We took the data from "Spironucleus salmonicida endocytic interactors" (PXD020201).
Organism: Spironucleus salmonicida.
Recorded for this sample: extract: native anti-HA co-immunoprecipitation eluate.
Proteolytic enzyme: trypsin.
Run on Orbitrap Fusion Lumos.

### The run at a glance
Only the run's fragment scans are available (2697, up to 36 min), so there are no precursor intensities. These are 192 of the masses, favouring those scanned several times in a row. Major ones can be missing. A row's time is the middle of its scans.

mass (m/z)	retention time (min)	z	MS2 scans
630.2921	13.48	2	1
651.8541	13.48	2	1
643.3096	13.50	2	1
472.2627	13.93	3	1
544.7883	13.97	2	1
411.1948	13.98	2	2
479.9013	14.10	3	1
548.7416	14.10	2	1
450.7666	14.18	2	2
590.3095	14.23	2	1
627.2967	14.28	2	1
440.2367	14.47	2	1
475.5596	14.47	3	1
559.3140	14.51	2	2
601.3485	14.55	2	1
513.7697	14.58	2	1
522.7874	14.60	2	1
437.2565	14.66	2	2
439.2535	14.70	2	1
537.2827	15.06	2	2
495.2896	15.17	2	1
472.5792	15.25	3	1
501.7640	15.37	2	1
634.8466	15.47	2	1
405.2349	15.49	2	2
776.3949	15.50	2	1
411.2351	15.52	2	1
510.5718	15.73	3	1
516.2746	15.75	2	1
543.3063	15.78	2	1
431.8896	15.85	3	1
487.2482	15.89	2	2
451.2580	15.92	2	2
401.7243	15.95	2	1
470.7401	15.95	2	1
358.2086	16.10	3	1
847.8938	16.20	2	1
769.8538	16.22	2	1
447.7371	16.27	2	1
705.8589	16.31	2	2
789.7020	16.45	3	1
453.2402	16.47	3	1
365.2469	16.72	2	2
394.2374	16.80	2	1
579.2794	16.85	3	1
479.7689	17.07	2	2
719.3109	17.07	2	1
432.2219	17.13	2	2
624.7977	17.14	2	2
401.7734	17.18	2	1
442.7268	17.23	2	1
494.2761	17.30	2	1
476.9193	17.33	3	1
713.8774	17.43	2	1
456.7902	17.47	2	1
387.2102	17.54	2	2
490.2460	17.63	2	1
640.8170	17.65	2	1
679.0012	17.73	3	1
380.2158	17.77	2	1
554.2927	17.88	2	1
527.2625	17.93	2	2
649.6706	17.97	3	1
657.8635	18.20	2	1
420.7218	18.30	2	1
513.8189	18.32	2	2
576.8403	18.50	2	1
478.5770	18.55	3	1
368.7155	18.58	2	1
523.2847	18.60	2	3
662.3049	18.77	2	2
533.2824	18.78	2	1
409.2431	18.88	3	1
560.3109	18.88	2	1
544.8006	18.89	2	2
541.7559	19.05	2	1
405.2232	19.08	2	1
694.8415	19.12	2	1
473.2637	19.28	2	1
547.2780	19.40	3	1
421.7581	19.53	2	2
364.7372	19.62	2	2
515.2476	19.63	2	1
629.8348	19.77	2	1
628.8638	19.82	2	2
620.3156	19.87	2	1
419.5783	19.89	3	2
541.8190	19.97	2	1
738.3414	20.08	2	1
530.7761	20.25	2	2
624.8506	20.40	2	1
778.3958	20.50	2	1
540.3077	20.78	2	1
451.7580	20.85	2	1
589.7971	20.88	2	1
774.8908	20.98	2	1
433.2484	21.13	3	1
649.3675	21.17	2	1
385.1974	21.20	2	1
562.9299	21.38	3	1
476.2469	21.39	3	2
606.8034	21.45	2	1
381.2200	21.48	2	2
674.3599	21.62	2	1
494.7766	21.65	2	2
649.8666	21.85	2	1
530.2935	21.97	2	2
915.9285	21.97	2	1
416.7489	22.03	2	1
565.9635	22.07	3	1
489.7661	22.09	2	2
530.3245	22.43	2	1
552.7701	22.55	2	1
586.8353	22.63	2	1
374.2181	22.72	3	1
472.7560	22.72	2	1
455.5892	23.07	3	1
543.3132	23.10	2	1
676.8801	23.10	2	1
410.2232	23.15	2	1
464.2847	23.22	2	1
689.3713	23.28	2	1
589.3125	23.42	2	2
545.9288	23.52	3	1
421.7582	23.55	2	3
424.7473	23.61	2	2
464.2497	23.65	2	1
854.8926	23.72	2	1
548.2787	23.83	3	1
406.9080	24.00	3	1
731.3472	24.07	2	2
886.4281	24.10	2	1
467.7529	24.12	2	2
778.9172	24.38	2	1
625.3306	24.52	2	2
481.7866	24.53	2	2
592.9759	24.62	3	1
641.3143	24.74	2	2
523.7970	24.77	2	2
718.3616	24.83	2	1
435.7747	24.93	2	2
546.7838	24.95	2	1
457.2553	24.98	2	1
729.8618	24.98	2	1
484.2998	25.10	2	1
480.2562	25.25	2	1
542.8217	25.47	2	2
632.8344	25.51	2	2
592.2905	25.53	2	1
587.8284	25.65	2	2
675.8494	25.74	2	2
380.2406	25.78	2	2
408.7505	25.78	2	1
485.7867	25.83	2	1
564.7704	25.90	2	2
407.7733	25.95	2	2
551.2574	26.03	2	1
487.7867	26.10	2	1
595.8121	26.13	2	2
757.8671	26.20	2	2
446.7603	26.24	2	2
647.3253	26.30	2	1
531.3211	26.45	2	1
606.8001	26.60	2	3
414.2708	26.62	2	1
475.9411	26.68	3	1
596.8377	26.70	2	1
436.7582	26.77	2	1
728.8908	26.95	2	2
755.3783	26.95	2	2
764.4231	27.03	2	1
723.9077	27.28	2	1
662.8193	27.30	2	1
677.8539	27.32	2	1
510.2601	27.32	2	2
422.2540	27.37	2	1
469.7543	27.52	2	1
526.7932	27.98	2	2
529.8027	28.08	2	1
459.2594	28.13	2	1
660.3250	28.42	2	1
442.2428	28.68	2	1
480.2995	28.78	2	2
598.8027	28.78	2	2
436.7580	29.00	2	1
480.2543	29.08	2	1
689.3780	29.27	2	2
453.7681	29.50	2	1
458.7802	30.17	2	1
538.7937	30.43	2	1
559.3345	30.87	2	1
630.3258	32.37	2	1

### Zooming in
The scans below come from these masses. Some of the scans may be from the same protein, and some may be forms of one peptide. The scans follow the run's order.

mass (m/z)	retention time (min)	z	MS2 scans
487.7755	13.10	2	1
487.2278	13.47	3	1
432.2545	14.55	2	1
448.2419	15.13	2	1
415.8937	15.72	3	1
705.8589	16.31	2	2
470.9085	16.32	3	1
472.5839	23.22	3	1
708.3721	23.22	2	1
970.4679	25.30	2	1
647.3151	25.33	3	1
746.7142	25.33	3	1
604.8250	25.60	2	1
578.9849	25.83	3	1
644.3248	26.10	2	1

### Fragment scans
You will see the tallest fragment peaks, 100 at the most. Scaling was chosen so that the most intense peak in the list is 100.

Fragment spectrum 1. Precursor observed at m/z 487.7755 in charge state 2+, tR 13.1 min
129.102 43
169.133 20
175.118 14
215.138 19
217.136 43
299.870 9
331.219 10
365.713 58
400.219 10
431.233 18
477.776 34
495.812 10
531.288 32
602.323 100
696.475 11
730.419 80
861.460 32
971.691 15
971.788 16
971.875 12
Candidate sequences:
1) IMKAANQAK: probable
Labelled peaks: 129.102 [y1-H2O], 217.136 [a2], 365.713 [y7 2+], 431.233 [y8 2+], 531.288 [y5], 602.323 [y6], 730.419 [y7], 861.460 [y8]

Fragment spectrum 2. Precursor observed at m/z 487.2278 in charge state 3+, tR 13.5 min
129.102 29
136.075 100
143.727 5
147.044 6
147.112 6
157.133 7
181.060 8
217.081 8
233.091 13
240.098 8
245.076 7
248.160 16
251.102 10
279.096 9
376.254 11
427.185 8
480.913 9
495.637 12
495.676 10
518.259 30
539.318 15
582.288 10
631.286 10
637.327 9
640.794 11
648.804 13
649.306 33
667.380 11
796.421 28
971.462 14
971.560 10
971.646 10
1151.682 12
Candidate sequences:
1) YDEQQEQYKTK: secure
Labelled peaks: 129.102 [y1-H2O], 136.075 [imm Y], 147.112 [y1], 217.081 [int(DE-CO)], 245.076 [int(DE)], 248.160 [y2], 251.102 [a2], 279.096 [b2], 376.254 [y3], 518.259 [y8-NH3 2+], 539.318 [y4], 582.288 [y9-H2O 2+], 648.804 [y10 2+], 667.380 [y5], 796.421 [y6]

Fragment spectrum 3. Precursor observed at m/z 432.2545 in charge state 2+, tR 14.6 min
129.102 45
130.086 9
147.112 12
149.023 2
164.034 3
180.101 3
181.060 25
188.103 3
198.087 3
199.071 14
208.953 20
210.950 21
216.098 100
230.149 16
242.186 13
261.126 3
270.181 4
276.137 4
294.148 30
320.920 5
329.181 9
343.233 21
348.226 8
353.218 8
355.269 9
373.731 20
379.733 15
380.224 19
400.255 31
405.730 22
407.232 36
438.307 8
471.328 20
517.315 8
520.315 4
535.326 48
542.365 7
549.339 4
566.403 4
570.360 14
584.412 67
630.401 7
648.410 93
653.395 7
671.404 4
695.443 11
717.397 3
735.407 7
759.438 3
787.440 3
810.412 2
Candidate sequences:
1) SQIKIM[Oxidation]K: probable
Labelled peaks: 129.102 [y1-H2O], 130.086 [y1-NH3], 147.112 [y1], 188.103 [a2], 198.087 [b2-H2O], 199.071 [b2-NH3], 216.098 [b2], 230.149 [y2-CH4SO], 242.186 [int(IK)], 261.126 [int(IM[Oxidation])], 276.137 [y2-H2O], 294.148 [y2], 329.181 [b3], 343.233 [y3-CH4SO], 355.269 [int(IKI)], 380.224 [y6-NH3 2+], 400.255 [p-CH4SO 2+], 407.232 [y3], 471.328 [y4-CH4SO], 517.315 [y4-H2O], 535.326 [y4], 542.365 [a5], 570.360 [b5], 584.412 [y5-CH4SO], 648.410 [y5], 653.395 [b6-CH4SO], 717.397 [b6], 759.438 [y6-NH3]

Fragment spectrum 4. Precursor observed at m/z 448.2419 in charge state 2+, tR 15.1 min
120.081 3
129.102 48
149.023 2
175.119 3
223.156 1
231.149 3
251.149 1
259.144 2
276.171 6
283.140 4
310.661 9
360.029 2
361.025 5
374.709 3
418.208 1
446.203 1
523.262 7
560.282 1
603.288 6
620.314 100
Candidate sequences:
1) FKPGQYR: secure
Labelled peaks: 120.081 [imm F], 175.119 [y1], 259.144 [b2-NH3], 276.171 [b2], 283.140 [int(PGQ)], 310.661 [y5 2+], 374.709 [y6 2+], 446.203 [int(PGQY)], 523.262 [y4], 603.288 [y5-NH3], 620.314 [y5]

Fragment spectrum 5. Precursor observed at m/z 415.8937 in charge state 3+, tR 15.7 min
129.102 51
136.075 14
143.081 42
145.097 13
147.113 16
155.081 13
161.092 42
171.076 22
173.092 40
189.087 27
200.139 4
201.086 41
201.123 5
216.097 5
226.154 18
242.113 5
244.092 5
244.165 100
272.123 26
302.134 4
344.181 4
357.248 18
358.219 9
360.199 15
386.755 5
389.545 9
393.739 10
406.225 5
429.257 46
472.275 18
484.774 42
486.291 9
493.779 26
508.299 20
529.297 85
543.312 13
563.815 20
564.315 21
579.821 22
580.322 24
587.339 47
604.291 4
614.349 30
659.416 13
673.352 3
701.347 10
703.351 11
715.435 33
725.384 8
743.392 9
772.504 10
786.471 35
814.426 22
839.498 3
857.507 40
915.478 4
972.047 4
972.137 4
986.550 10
Candidate sequences:
1) STAEAAKTELPK: secure
Labelled peaks: 129.102 [y1-H2O], 143.081 [int(AA)], 145.097 [int(TA-CO)], 147.113 [y1], 155.081 [int(TA-H2O)], 161.092 [a2], 171.076 [b2-H2O], 173.092 [int(TA)], 189.087 [b2], 200.139 [int(AK)], 201.086 [int(AE)], 226.154 [y2-H2O], 242.113 [b3-H2O], 244.165 [y2], 272.123 [int(AEA)], 302.134 [int(TAE)], 344.181 [int(TEL)], 357.248 [y3], 358.219 [y6 2+], 393.739 [y7 2+], 429.257 [y8 2+], 472.275 [int(KTEL)], 484.774 [y9-H2O 2+], 486.291 [y4], 493.779 [y9 2+], 529.297 [y10 2+], 579.821 [y11 2+], 580.322 [y11 2+ isotope], 587.339 [y5], 715.435 [y6], 786.471 [y7], 839.498 [y8-H2O], 857.507 [y8], 986.550 [y9]

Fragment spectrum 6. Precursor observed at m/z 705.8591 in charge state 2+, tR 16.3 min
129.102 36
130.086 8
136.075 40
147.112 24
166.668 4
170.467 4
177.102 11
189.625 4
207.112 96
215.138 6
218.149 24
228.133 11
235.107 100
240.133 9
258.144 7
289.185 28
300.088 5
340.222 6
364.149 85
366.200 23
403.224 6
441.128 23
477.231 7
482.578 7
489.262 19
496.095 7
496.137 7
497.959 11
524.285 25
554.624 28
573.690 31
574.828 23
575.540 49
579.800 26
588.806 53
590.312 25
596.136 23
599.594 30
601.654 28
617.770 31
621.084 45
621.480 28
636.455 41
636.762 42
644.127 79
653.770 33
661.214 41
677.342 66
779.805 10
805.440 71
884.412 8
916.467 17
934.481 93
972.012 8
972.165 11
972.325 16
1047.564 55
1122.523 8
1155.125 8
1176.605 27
Candidate sequences:
1) AYEIEKSTAEAAK: secure
Labelled peaks: 129.102 [y1-H2O], 130.086 [y1-NH3], 136.075 [imm Y], 147.112 [y1], 207.112 [a2], 218.149 [y2], 235.107 [b2], 240.133 [int(EK-H2O)], 258.144 [int(EK)], 289.185 [y3], 364.149 [b3], 403.224 [y8 2+], 477.231 [b4], 489.262 [y5], 524.285 [y10 2+], 579.800 [y11-H2O 2+], 588.806 [y11 2+], 590.312 [y6], 677.342 [y7], 805.440 [y8], 916.467 [y9-H2O], 934.481 [y9], 1047.564 [y10], 1122.523 [b10], 1176.605 [y11]

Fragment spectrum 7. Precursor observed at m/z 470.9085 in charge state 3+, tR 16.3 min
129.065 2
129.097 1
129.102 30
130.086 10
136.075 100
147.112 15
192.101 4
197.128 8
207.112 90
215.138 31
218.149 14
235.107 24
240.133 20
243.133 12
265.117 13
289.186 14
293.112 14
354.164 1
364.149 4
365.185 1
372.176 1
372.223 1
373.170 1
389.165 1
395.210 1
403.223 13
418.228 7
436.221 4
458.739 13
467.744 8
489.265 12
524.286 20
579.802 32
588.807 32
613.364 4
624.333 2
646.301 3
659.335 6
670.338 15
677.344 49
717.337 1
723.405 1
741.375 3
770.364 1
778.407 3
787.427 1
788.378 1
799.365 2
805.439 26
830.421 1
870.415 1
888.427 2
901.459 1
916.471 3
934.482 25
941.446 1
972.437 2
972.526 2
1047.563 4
Same neutral mass as scan 6, in a different charge state and at about the same time. Recurring here: scan 6's y5, y7, y8, y8 2+, y9, y10, y10 2+ and y11 2+.
Candidate sequences:
1) AYEIEKSTAEAAK: secure
Labelled peaks: 129.102 [y1-H2O], 130.086 [y1-NH3], 136.075 [imm Y], 147.112 [y1], 207.112 [a2], 215.138 [int(EI-CO)], 218.149 [y2], 235.107 [b2], 243.133 [int(EI)], 265.117 [int(YE-CO)], 289.186 [y3], 293.112 [int(YE)], 354.164 [int(EIE-H2O)], 364.149 [b3], 372.176 [int(EIE)], 373.170 [int(TAEA)], 389.165 [int(STAE)], 403.223 [y8 2+], 418.228 [y4], 458.739 [y9-H2O 2+], 467.744 [y9 2+], 489.265 [y5], 524.286 [y10 2+], 579.802 [y11-H2O 2+], 588.807 [y11 2+], 659.335 [y7-H2O], 670.338 [y12 2+], 677.344 [y7], 717.337 [b6-NH3], 787.427 [y8-H2O], 805.439 [y8], 916.471 [y9-H2O], 934.482 [y9], 1047.563 [y10]

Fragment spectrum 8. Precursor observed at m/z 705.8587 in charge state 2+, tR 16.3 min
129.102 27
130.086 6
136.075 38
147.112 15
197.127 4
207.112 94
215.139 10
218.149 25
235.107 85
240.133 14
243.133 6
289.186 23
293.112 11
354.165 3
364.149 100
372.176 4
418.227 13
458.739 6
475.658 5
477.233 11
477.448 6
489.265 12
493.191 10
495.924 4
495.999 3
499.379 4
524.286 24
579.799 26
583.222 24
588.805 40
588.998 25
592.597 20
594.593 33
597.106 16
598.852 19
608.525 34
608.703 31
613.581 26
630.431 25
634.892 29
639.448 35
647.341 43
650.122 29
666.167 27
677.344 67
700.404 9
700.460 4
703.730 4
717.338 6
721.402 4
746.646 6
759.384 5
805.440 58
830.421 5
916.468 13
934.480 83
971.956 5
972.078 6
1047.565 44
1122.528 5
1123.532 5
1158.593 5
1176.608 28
Same precursor as scan 6 and at about the same time. Shared peaks include scan 6's y5, y7, y8, y9, y10, y10 2+, y11 and y11 2+.
Candidate sequences:
1) AYEIEKSTAEAAK: secure
Labelled peaks: 129.102 [y1-H2O], 130.086 [y1-NH3], 136.075 [imm Y], 147.112 [y1], 207.112 [a2], 215.139 [int(EI-CO)], 218.149 [y2], 235.107 [b2], 243.133 [int(EI)], 289.186 [y3], 293.112 [int(YE)], 354.165 [int(EIE-H2O)], 364.149 [b3], 372.176 [int(EIE)], 418.227 [y4], 458.739 [y9-H2O 2+], 477.233 [b4], 489.265 [y5], 524.286 [y10 2+], 579.799 [y11-H2O 2+], 588.805 [y11 2+], 677.344 [y7], 717.338 [b6-NH3], 805.440 [y8], 916.468 [y9-H2O], 934.480 [y9], 1047.565 [y10], 1122.528 [b10], 1123.532 [b10 isotope], 1158.593 [y11-H2O], 1176.608 [y11]

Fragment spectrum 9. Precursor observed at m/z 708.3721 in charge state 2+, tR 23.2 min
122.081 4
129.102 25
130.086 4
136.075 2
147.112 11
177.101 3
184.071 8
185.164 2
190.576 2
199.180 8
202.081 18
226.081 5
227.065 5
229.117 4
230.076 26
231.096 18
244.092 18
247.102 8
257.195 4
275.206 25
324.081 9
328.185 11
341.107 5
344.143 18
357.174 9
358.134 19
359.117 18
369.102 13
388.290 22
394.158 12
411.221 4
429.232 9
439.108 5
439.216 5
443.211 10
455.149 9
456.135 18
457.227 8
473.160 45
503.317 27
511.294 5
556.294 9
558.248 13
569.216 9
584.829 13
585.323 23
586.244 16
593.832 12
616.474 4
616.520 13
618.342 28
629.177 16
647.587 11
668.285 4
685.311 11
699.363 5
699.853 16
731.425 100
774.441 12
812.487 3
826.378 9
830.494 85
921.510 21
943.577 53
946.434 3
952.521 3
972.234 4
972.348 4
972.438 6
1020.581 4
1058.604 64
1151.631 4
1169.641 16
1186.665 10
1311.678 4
Candidate sequences:
1) NDQDLVLDDIKK: secure
Labelled peaks: 129.102 [y1-H2O], 130.086 [y1-NH3], 147.112 [y1], 202.081 [a2], 229.117 [int(DL)], 230.076 [b2], 244.092 [int(DQ)], 257.195 [y2-H2O], 275.206 [y2], 328.185 [int(DLV)], 341.107 [b3-NH3], 344.143 [int(LDD)], 357.174 [int(QDL)], 358.134 [b3], 359.117 [int(DQD)], 388.290 [y3], 443.211 [int(VLDD)], 455.149 [b4-H2O], 456.135 [b4-NH3], 457.227 [int(LDDI)], 473.160 [b4], 503.317 [y4], 558.248 [a5], 569.216 [b5-NH3], 584.829 [y10-H2O 2+], 585.323 [y10-NH3 2+], 586.244 [b5], 593.832 [y10 2+], 618.342 [y5], 668.285 [b6-NH3], 685.311 [b6], 699.363 [p-H2O 2+], 699.853 [p-NH3 2+], 731.425 [y6], 812.487 [y7-H2O], 830.494 [y7], 943.577 [y8], 1058.604 [y9], 1169.641 [y10-NH3], 1186.665 [y10]

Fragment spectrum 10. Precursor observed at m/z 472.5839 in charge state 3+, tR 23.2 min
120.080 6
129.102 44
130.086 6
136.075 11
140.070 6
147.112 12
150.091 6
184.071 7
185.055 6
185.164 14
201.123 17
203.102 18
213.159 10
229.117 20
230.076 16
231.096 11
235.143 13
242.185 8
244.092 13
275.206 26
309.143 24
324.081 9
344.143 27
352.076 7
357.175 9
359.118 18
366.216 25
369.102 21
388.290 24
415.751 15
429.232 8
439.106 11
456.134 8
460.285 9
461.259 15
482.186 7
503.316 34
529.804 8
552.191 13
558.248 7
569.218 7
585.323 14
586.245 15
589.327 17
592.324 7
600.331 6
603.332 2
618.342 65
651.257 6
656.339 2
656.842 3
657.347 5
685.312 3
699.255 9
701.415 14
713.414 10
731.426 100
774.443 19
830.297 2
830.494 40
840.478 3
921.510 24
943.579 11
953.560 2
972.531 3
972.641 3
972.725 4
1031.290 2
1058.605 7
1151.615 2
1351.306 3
Same neutral mass as scan 9, in a different charge state and at about the same time. The peaks in common include that scan's y2, y3, y4, y5, y6, y7, y8 and y9.
Candidate sequences:
1) NDQDLVLDDIKK: secure
Labelled peaks: 129.102 [y1-H2O], 130.086 [y1-NH3], 147.112 [y1], 185.164 [int(LV-CO)], 201.123 [int(DL-CO)], 213.159 [int(LV)], 229.117 [int(DL)], 230.076 [b2], 242.185 [int(IK)], 244.092 [int(DQ)], 275.206 [y2], 344.143 [int(LDD)], 357.175 [int(QDL)], 359.118 [int(DQD)], 366.216 [y6 2+], 388.290 [y3], 415.751 [y7 2+], 456.134 [b4-NH3], 503.316 [y4], 529.804 [y9 2+], 558.248 [a5], 569.218 [b5-NH3], 585.323 [y10-NH3 2+], 586.245 [b5], 600.331 [y5-H2O], 618.342 [y5], 685.312 [b6], 713.414 [y6-H2O], 731.426 [y6], 830.494 [y7], 943.579 [y8], 1058.605 [y9]

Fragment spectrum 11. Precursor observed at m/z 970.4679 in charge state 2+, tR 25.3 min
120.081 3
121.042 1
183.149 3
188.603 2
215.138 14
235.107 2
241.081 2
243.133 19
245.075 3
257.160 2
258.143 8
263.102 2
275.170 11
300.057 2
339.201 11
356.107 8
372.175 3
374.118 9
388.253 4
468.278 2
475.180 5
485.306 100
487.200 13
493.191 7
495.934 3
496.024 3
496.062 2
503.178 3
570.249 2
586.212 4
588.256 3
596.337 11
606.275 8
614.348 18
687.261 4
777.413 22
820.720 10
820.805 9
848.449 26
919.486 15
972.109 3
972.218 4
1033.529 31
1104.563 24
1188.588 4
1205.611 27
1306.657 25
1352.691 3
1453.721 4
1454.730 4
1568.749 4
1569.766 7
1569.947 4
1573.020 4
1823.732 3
Candidate sequences:
1) IEEDFTTANAAYEPLQK: secure
Labelled peaks: 120.081 [imm F], 215.138 [a2], 235.107 [int(AY)], 243.133 [b2], 245.075 [int(ED)], 257.160 [y2-H2O], 258.143 [y2-NH3], 263.102 [int(DF)], 275.170 [y2], 339.201 [int(PLQ)], 356.107 [int(EED-H2O)], 372.175 [b3], 374.118 [int(EED)], 388.253 [y3], 468.278 [y4-NH3], 485.306 [y4], 487.200 [b4], 493.191 [int(EDFT)], 596.337 [y5-H2O], 614.348 [y5], 777.413 [y6], 848.449 [y7], 919.486 [y8], 1033.529 [y9], 1104.563 [y10], 1188.588 [y11-NH3], 1205.611 [y11], 1306.657 [y12], 1453.721 [y13], 1454.730 [y13 isotope], 1568.749 [y14], 1569.766 [y14 isotope]

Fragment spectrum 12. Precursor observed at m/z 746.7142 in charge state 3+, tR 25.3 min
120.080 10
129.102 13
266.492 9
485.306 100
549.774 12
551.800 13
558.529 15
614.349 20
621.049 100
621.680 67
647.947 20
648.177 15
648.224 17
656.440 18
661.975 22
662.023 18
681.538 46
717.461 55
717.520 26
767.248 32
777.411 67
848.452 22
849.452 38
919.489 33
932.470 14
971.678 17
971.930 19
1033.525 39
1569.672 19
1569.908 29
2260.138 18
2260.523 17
Against scan 11, this peptide measures about 298.20 Da heavier. The peaks in common include that scan's y4, y5, y6, y7 and y8.
Candidate sequences:
1) VAKIEEDFTTANAAYEPLQK: probable
Labelled peaks: 120.080 [imm F], 129.102 [y1-H2O], 485.306 [y4], 614.349 [y5], 777.411 [y6], 848.452 [y7], 919.489 [y8], 932.470 [b8], 1033.525 [b9]

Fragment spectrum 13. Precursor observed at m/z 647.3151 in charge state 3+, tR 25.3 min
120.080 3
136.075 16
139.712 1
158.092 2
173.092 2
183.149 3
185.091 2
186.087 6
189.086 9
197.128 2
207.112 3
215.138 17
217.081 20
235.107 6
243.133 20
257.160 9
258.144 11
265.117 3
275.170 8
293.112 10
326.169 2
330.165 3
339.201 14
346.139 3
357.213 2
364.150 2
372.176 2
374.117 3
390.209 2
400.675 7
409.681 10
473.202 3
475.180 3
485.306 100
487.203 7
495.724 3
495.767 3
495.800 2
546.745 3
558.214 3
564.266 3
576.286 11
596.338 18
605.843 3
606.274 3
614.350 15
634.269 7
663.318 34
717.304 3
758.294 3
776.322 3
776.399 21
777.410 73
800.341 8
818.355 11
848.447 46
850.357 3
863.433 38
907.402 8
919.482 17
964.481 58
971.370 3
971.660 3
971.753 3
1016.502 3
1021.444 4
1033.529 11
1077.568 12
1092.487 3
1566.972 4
The same neutral mass as scan 11, at another charge and at about the same time. The peaks in common include that scan's b4, y2, y4, y5, y6, y7, y8 and y9.
Candidate sequences:
1) IEEDFTTANAAYEPLQK: secure
Labelled peaks: 120.080 [imm F], 136.075 [imm Y], 158.092 [int(AN-CO)], 173.092 [int(TA)], 186.087 [int(AN)], 207.112 [int(AY-CO)], 215.138 [a2], 235.107 [int(AY)], 243.133 [b2], 257.160 [y2-H2O], 258.144 [y2-NH3], 265.117 [int(YE-CO)], 275.170 [y2], 293.112 [int(YE)], 339.201 [int(PLQ)], 346.139 [int(DFT-H2O)], 364.150 [int(DFT)], 372.176 [b3], 374.117 [int(EED)], 485.306 [y4], 487.203 [b4], 596.338 [y5-H2O], 606.274 [a5], 614.350 [y5], 634.269 [b5], 717.304 [b6-H2O], 777.410 [y6], 818.355 [b7-H2O], 848.447 [y7], 907.402 [b8], 919.482 [y8], 1016.502 [y9-NH3], 1021.444 [b9], 1033.529 [y9], 1092.487 [b10]

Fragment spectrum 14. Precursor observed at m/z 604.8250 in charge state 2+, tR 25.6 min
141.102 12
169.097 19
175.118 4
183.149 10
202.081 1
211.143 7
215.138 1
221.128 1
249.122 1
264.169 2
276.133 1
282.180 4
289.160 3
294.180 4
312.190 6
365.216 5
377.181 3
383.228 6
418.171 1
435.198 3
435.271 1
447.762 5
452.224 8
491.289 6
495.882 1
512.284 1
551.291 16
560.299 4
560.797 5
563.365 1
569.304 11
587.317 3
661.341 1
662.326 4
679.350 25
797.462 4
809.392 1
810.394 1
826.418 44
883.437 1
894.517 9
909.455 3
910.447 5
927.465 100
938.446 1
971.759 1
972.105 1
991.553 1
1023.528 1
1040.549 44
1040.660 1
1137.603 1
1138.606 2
Candidate sequences:
1) APITFQVYNR: secure
Labelled peaks: 141.102 [a2], 169.097 [b2], 175.118 [y1], 183.149 [int(PI-CO)], 211.143 [int(PI)], 215.138 [int(IT)], 221.128 [int(TF-CO)], 249.122 [int(TF)], 264.169 [b3-H2O], 276.133 [int(FQ)], 282.180 [b3], 289.160 [y2], 294.180 [int(PIT-H2O)], 312.190 [int(PIT)], 365.216 [b4-H2O], 377.181 [int(TFQ)], 383.228 [b4], 435.198 [y3-NH3], 452.224 [y3], 512.284 [b5-H2O], 551.291 [y4], 560.299 [y9-H2O 2+], 560.797 [y9-H2O 2+ isotope], 569.304 [y9 2+], 587.317 [int(PITFQ)], 662.326 [y5-NH3], 679.350 [y5], 809.392 [y6-NH3], 826.418 [y6], 909.455 [y7-H2O], 910.447 [y7-NH3], 927.465 [y7], 1023.528 [y8-NH3], 1040.549 [y8], 1137.603 [y9], 1138.606 [y9 isotope]

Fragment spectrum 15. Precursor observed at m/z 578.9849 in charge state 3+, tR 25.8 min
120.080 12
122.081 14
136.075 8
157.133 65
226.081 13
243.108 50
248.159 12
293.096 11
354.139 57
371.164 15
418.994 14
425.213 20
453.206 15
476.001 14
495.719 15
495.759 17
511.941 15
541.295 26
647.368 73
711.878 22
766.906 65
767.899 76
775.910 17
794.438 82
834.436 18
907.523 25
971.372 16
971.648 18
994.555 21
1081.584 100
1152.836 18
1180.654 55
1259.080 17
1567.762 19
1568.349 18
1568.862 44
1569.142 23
Candidate sequences:
1) AIQNQVSSIFGDKVTK: secure
Labelled peaks: 120.080 [imm F], 157.133 [a2], 243.108 [int(QN)], 248.159 [y2], 371.164 [int(QNQ)], 541.295 [y10 2+], 647.368 [y6], 711.878 [y13 2+], 766.906 [y14-H2O 2+], 775.910 [y14 2+], 794.438 [y7], 907.523 [y8], 994.555 [y9], 1081.584 [y10], 1180.654 [y11]

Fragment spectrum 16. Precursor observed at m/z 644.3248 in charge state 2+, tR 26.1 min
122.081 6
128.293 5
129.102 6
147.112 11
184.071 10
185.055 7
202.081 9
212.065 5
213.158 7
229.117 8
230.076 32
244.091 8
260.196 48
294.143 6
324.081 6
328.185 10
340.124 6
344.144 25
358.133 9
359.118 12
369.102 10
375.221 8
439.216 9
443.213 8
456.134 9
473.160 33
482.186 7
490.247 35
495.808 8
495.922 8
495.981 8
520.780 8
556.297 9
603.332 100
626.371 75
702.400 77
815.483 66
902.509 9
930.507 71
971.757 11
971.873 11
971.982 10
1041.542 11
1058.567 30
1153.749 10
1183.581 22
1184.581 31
Against scan 9, this peptide measures about 128.09 Da lighter. The peaks in common include that scan's b2, b3, b4 and y1. Shifted by that mass: that scan's y3 to 260.196 (y2 here), y4 to 375.221 (y3 here), y5 to 490.247 (y4 here), y6 to 603.332 (y5 here), y7 to 702.400 (y6 here).
Candidate sequences:
1) NDQDLVLDDIK: secure
Labelled peaks: 129.102 [y1-H2O], 147.112 [y1], 202.081 [a2], 212.065 [b2-H2O], 213.158 [int(LV)], 229.117 [int(DL)], 230.076 [b2], 244.091 [int(DQ)], 260.196 [y2], 328.185 [int(DLV)], 340.124 [b3-H2O], 344.144 [int(LDD)], 358.133 [b3], 359.118 [int(DQD)], 375.221 [y3], 443.213 [int(VLDD)], 456.134 [b4-NH3], 473.160 [b4], 490.247 [y4], 520.780 [y9-H2O 2+], 603.332 [y5], 702.400 [y6], 815.483 [y7], 930.507 [y8], 1041.542 [y9-NH3], 1058.567 [y9]

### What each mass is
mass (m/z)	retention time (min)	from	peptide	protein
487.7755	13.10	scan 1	IMKAANQAK	Hsp88-like protein (V6LTM7)
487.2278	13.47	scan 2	YDEQQEQYKTK	Hsp88-like protein (V6LTM7)
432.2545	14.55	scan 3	SQIKIM[Oxidation]K	Hsp88-like protein (V6LTM7)
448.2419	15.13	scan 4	FKPGQYR	Hsp88-like protein (V6LTM7)
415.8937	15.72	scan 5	STAEAAKTELPK	Hsp88-like protein (V6LTM7)
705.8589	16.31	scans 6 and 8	AYEIEKSTAEAAK	Hsp88-like protein (V6LTM7)
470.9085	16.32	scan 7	AYEIEKSTAEAAK	Hsp88-like protein (V6LTM7)
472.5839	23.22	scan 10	NDQDLVLDDIKK	Hsp88-like protein (V6LTM7)
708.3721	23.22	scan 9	NDQDLVLDDIKK	Hsp88-like protein (V6LTM7)
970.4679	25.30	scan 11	IEEDFTTANAAYEPLQK	Hsp88-like protein (V6LTM7)
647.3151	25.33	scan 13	IEEDFTTANAAYEPLQK	Hsp88-like protein (V6LTM7)
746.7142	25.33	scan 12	VAKIEEDFTTANAAYEPLQK	Hsp88-like protein (V6LTM7)
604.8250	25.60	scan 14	APITFQVYNR	Hsp88-like protein (V6LTM7)
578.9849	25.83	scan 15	AIQNQVSSIFGDKVTK	Hsp88-like protein (V6LTM7)
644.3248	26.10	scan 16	NDQDLVLDDIK	Hsp88-like protein (V6LTM7)

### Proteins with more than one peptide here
- Scans 1, 2, 3, 4, 5, 6, 7, 8, 9, 10, 11, 12, 13, 14, 15 and 16: 12 peptides of Hsp88-like protein (SS50377_12298, V6LTM7). These scans cover residues 270-282, 357-372, 412-421, 451-457, 522-533 and 540-588 of its 852 residues.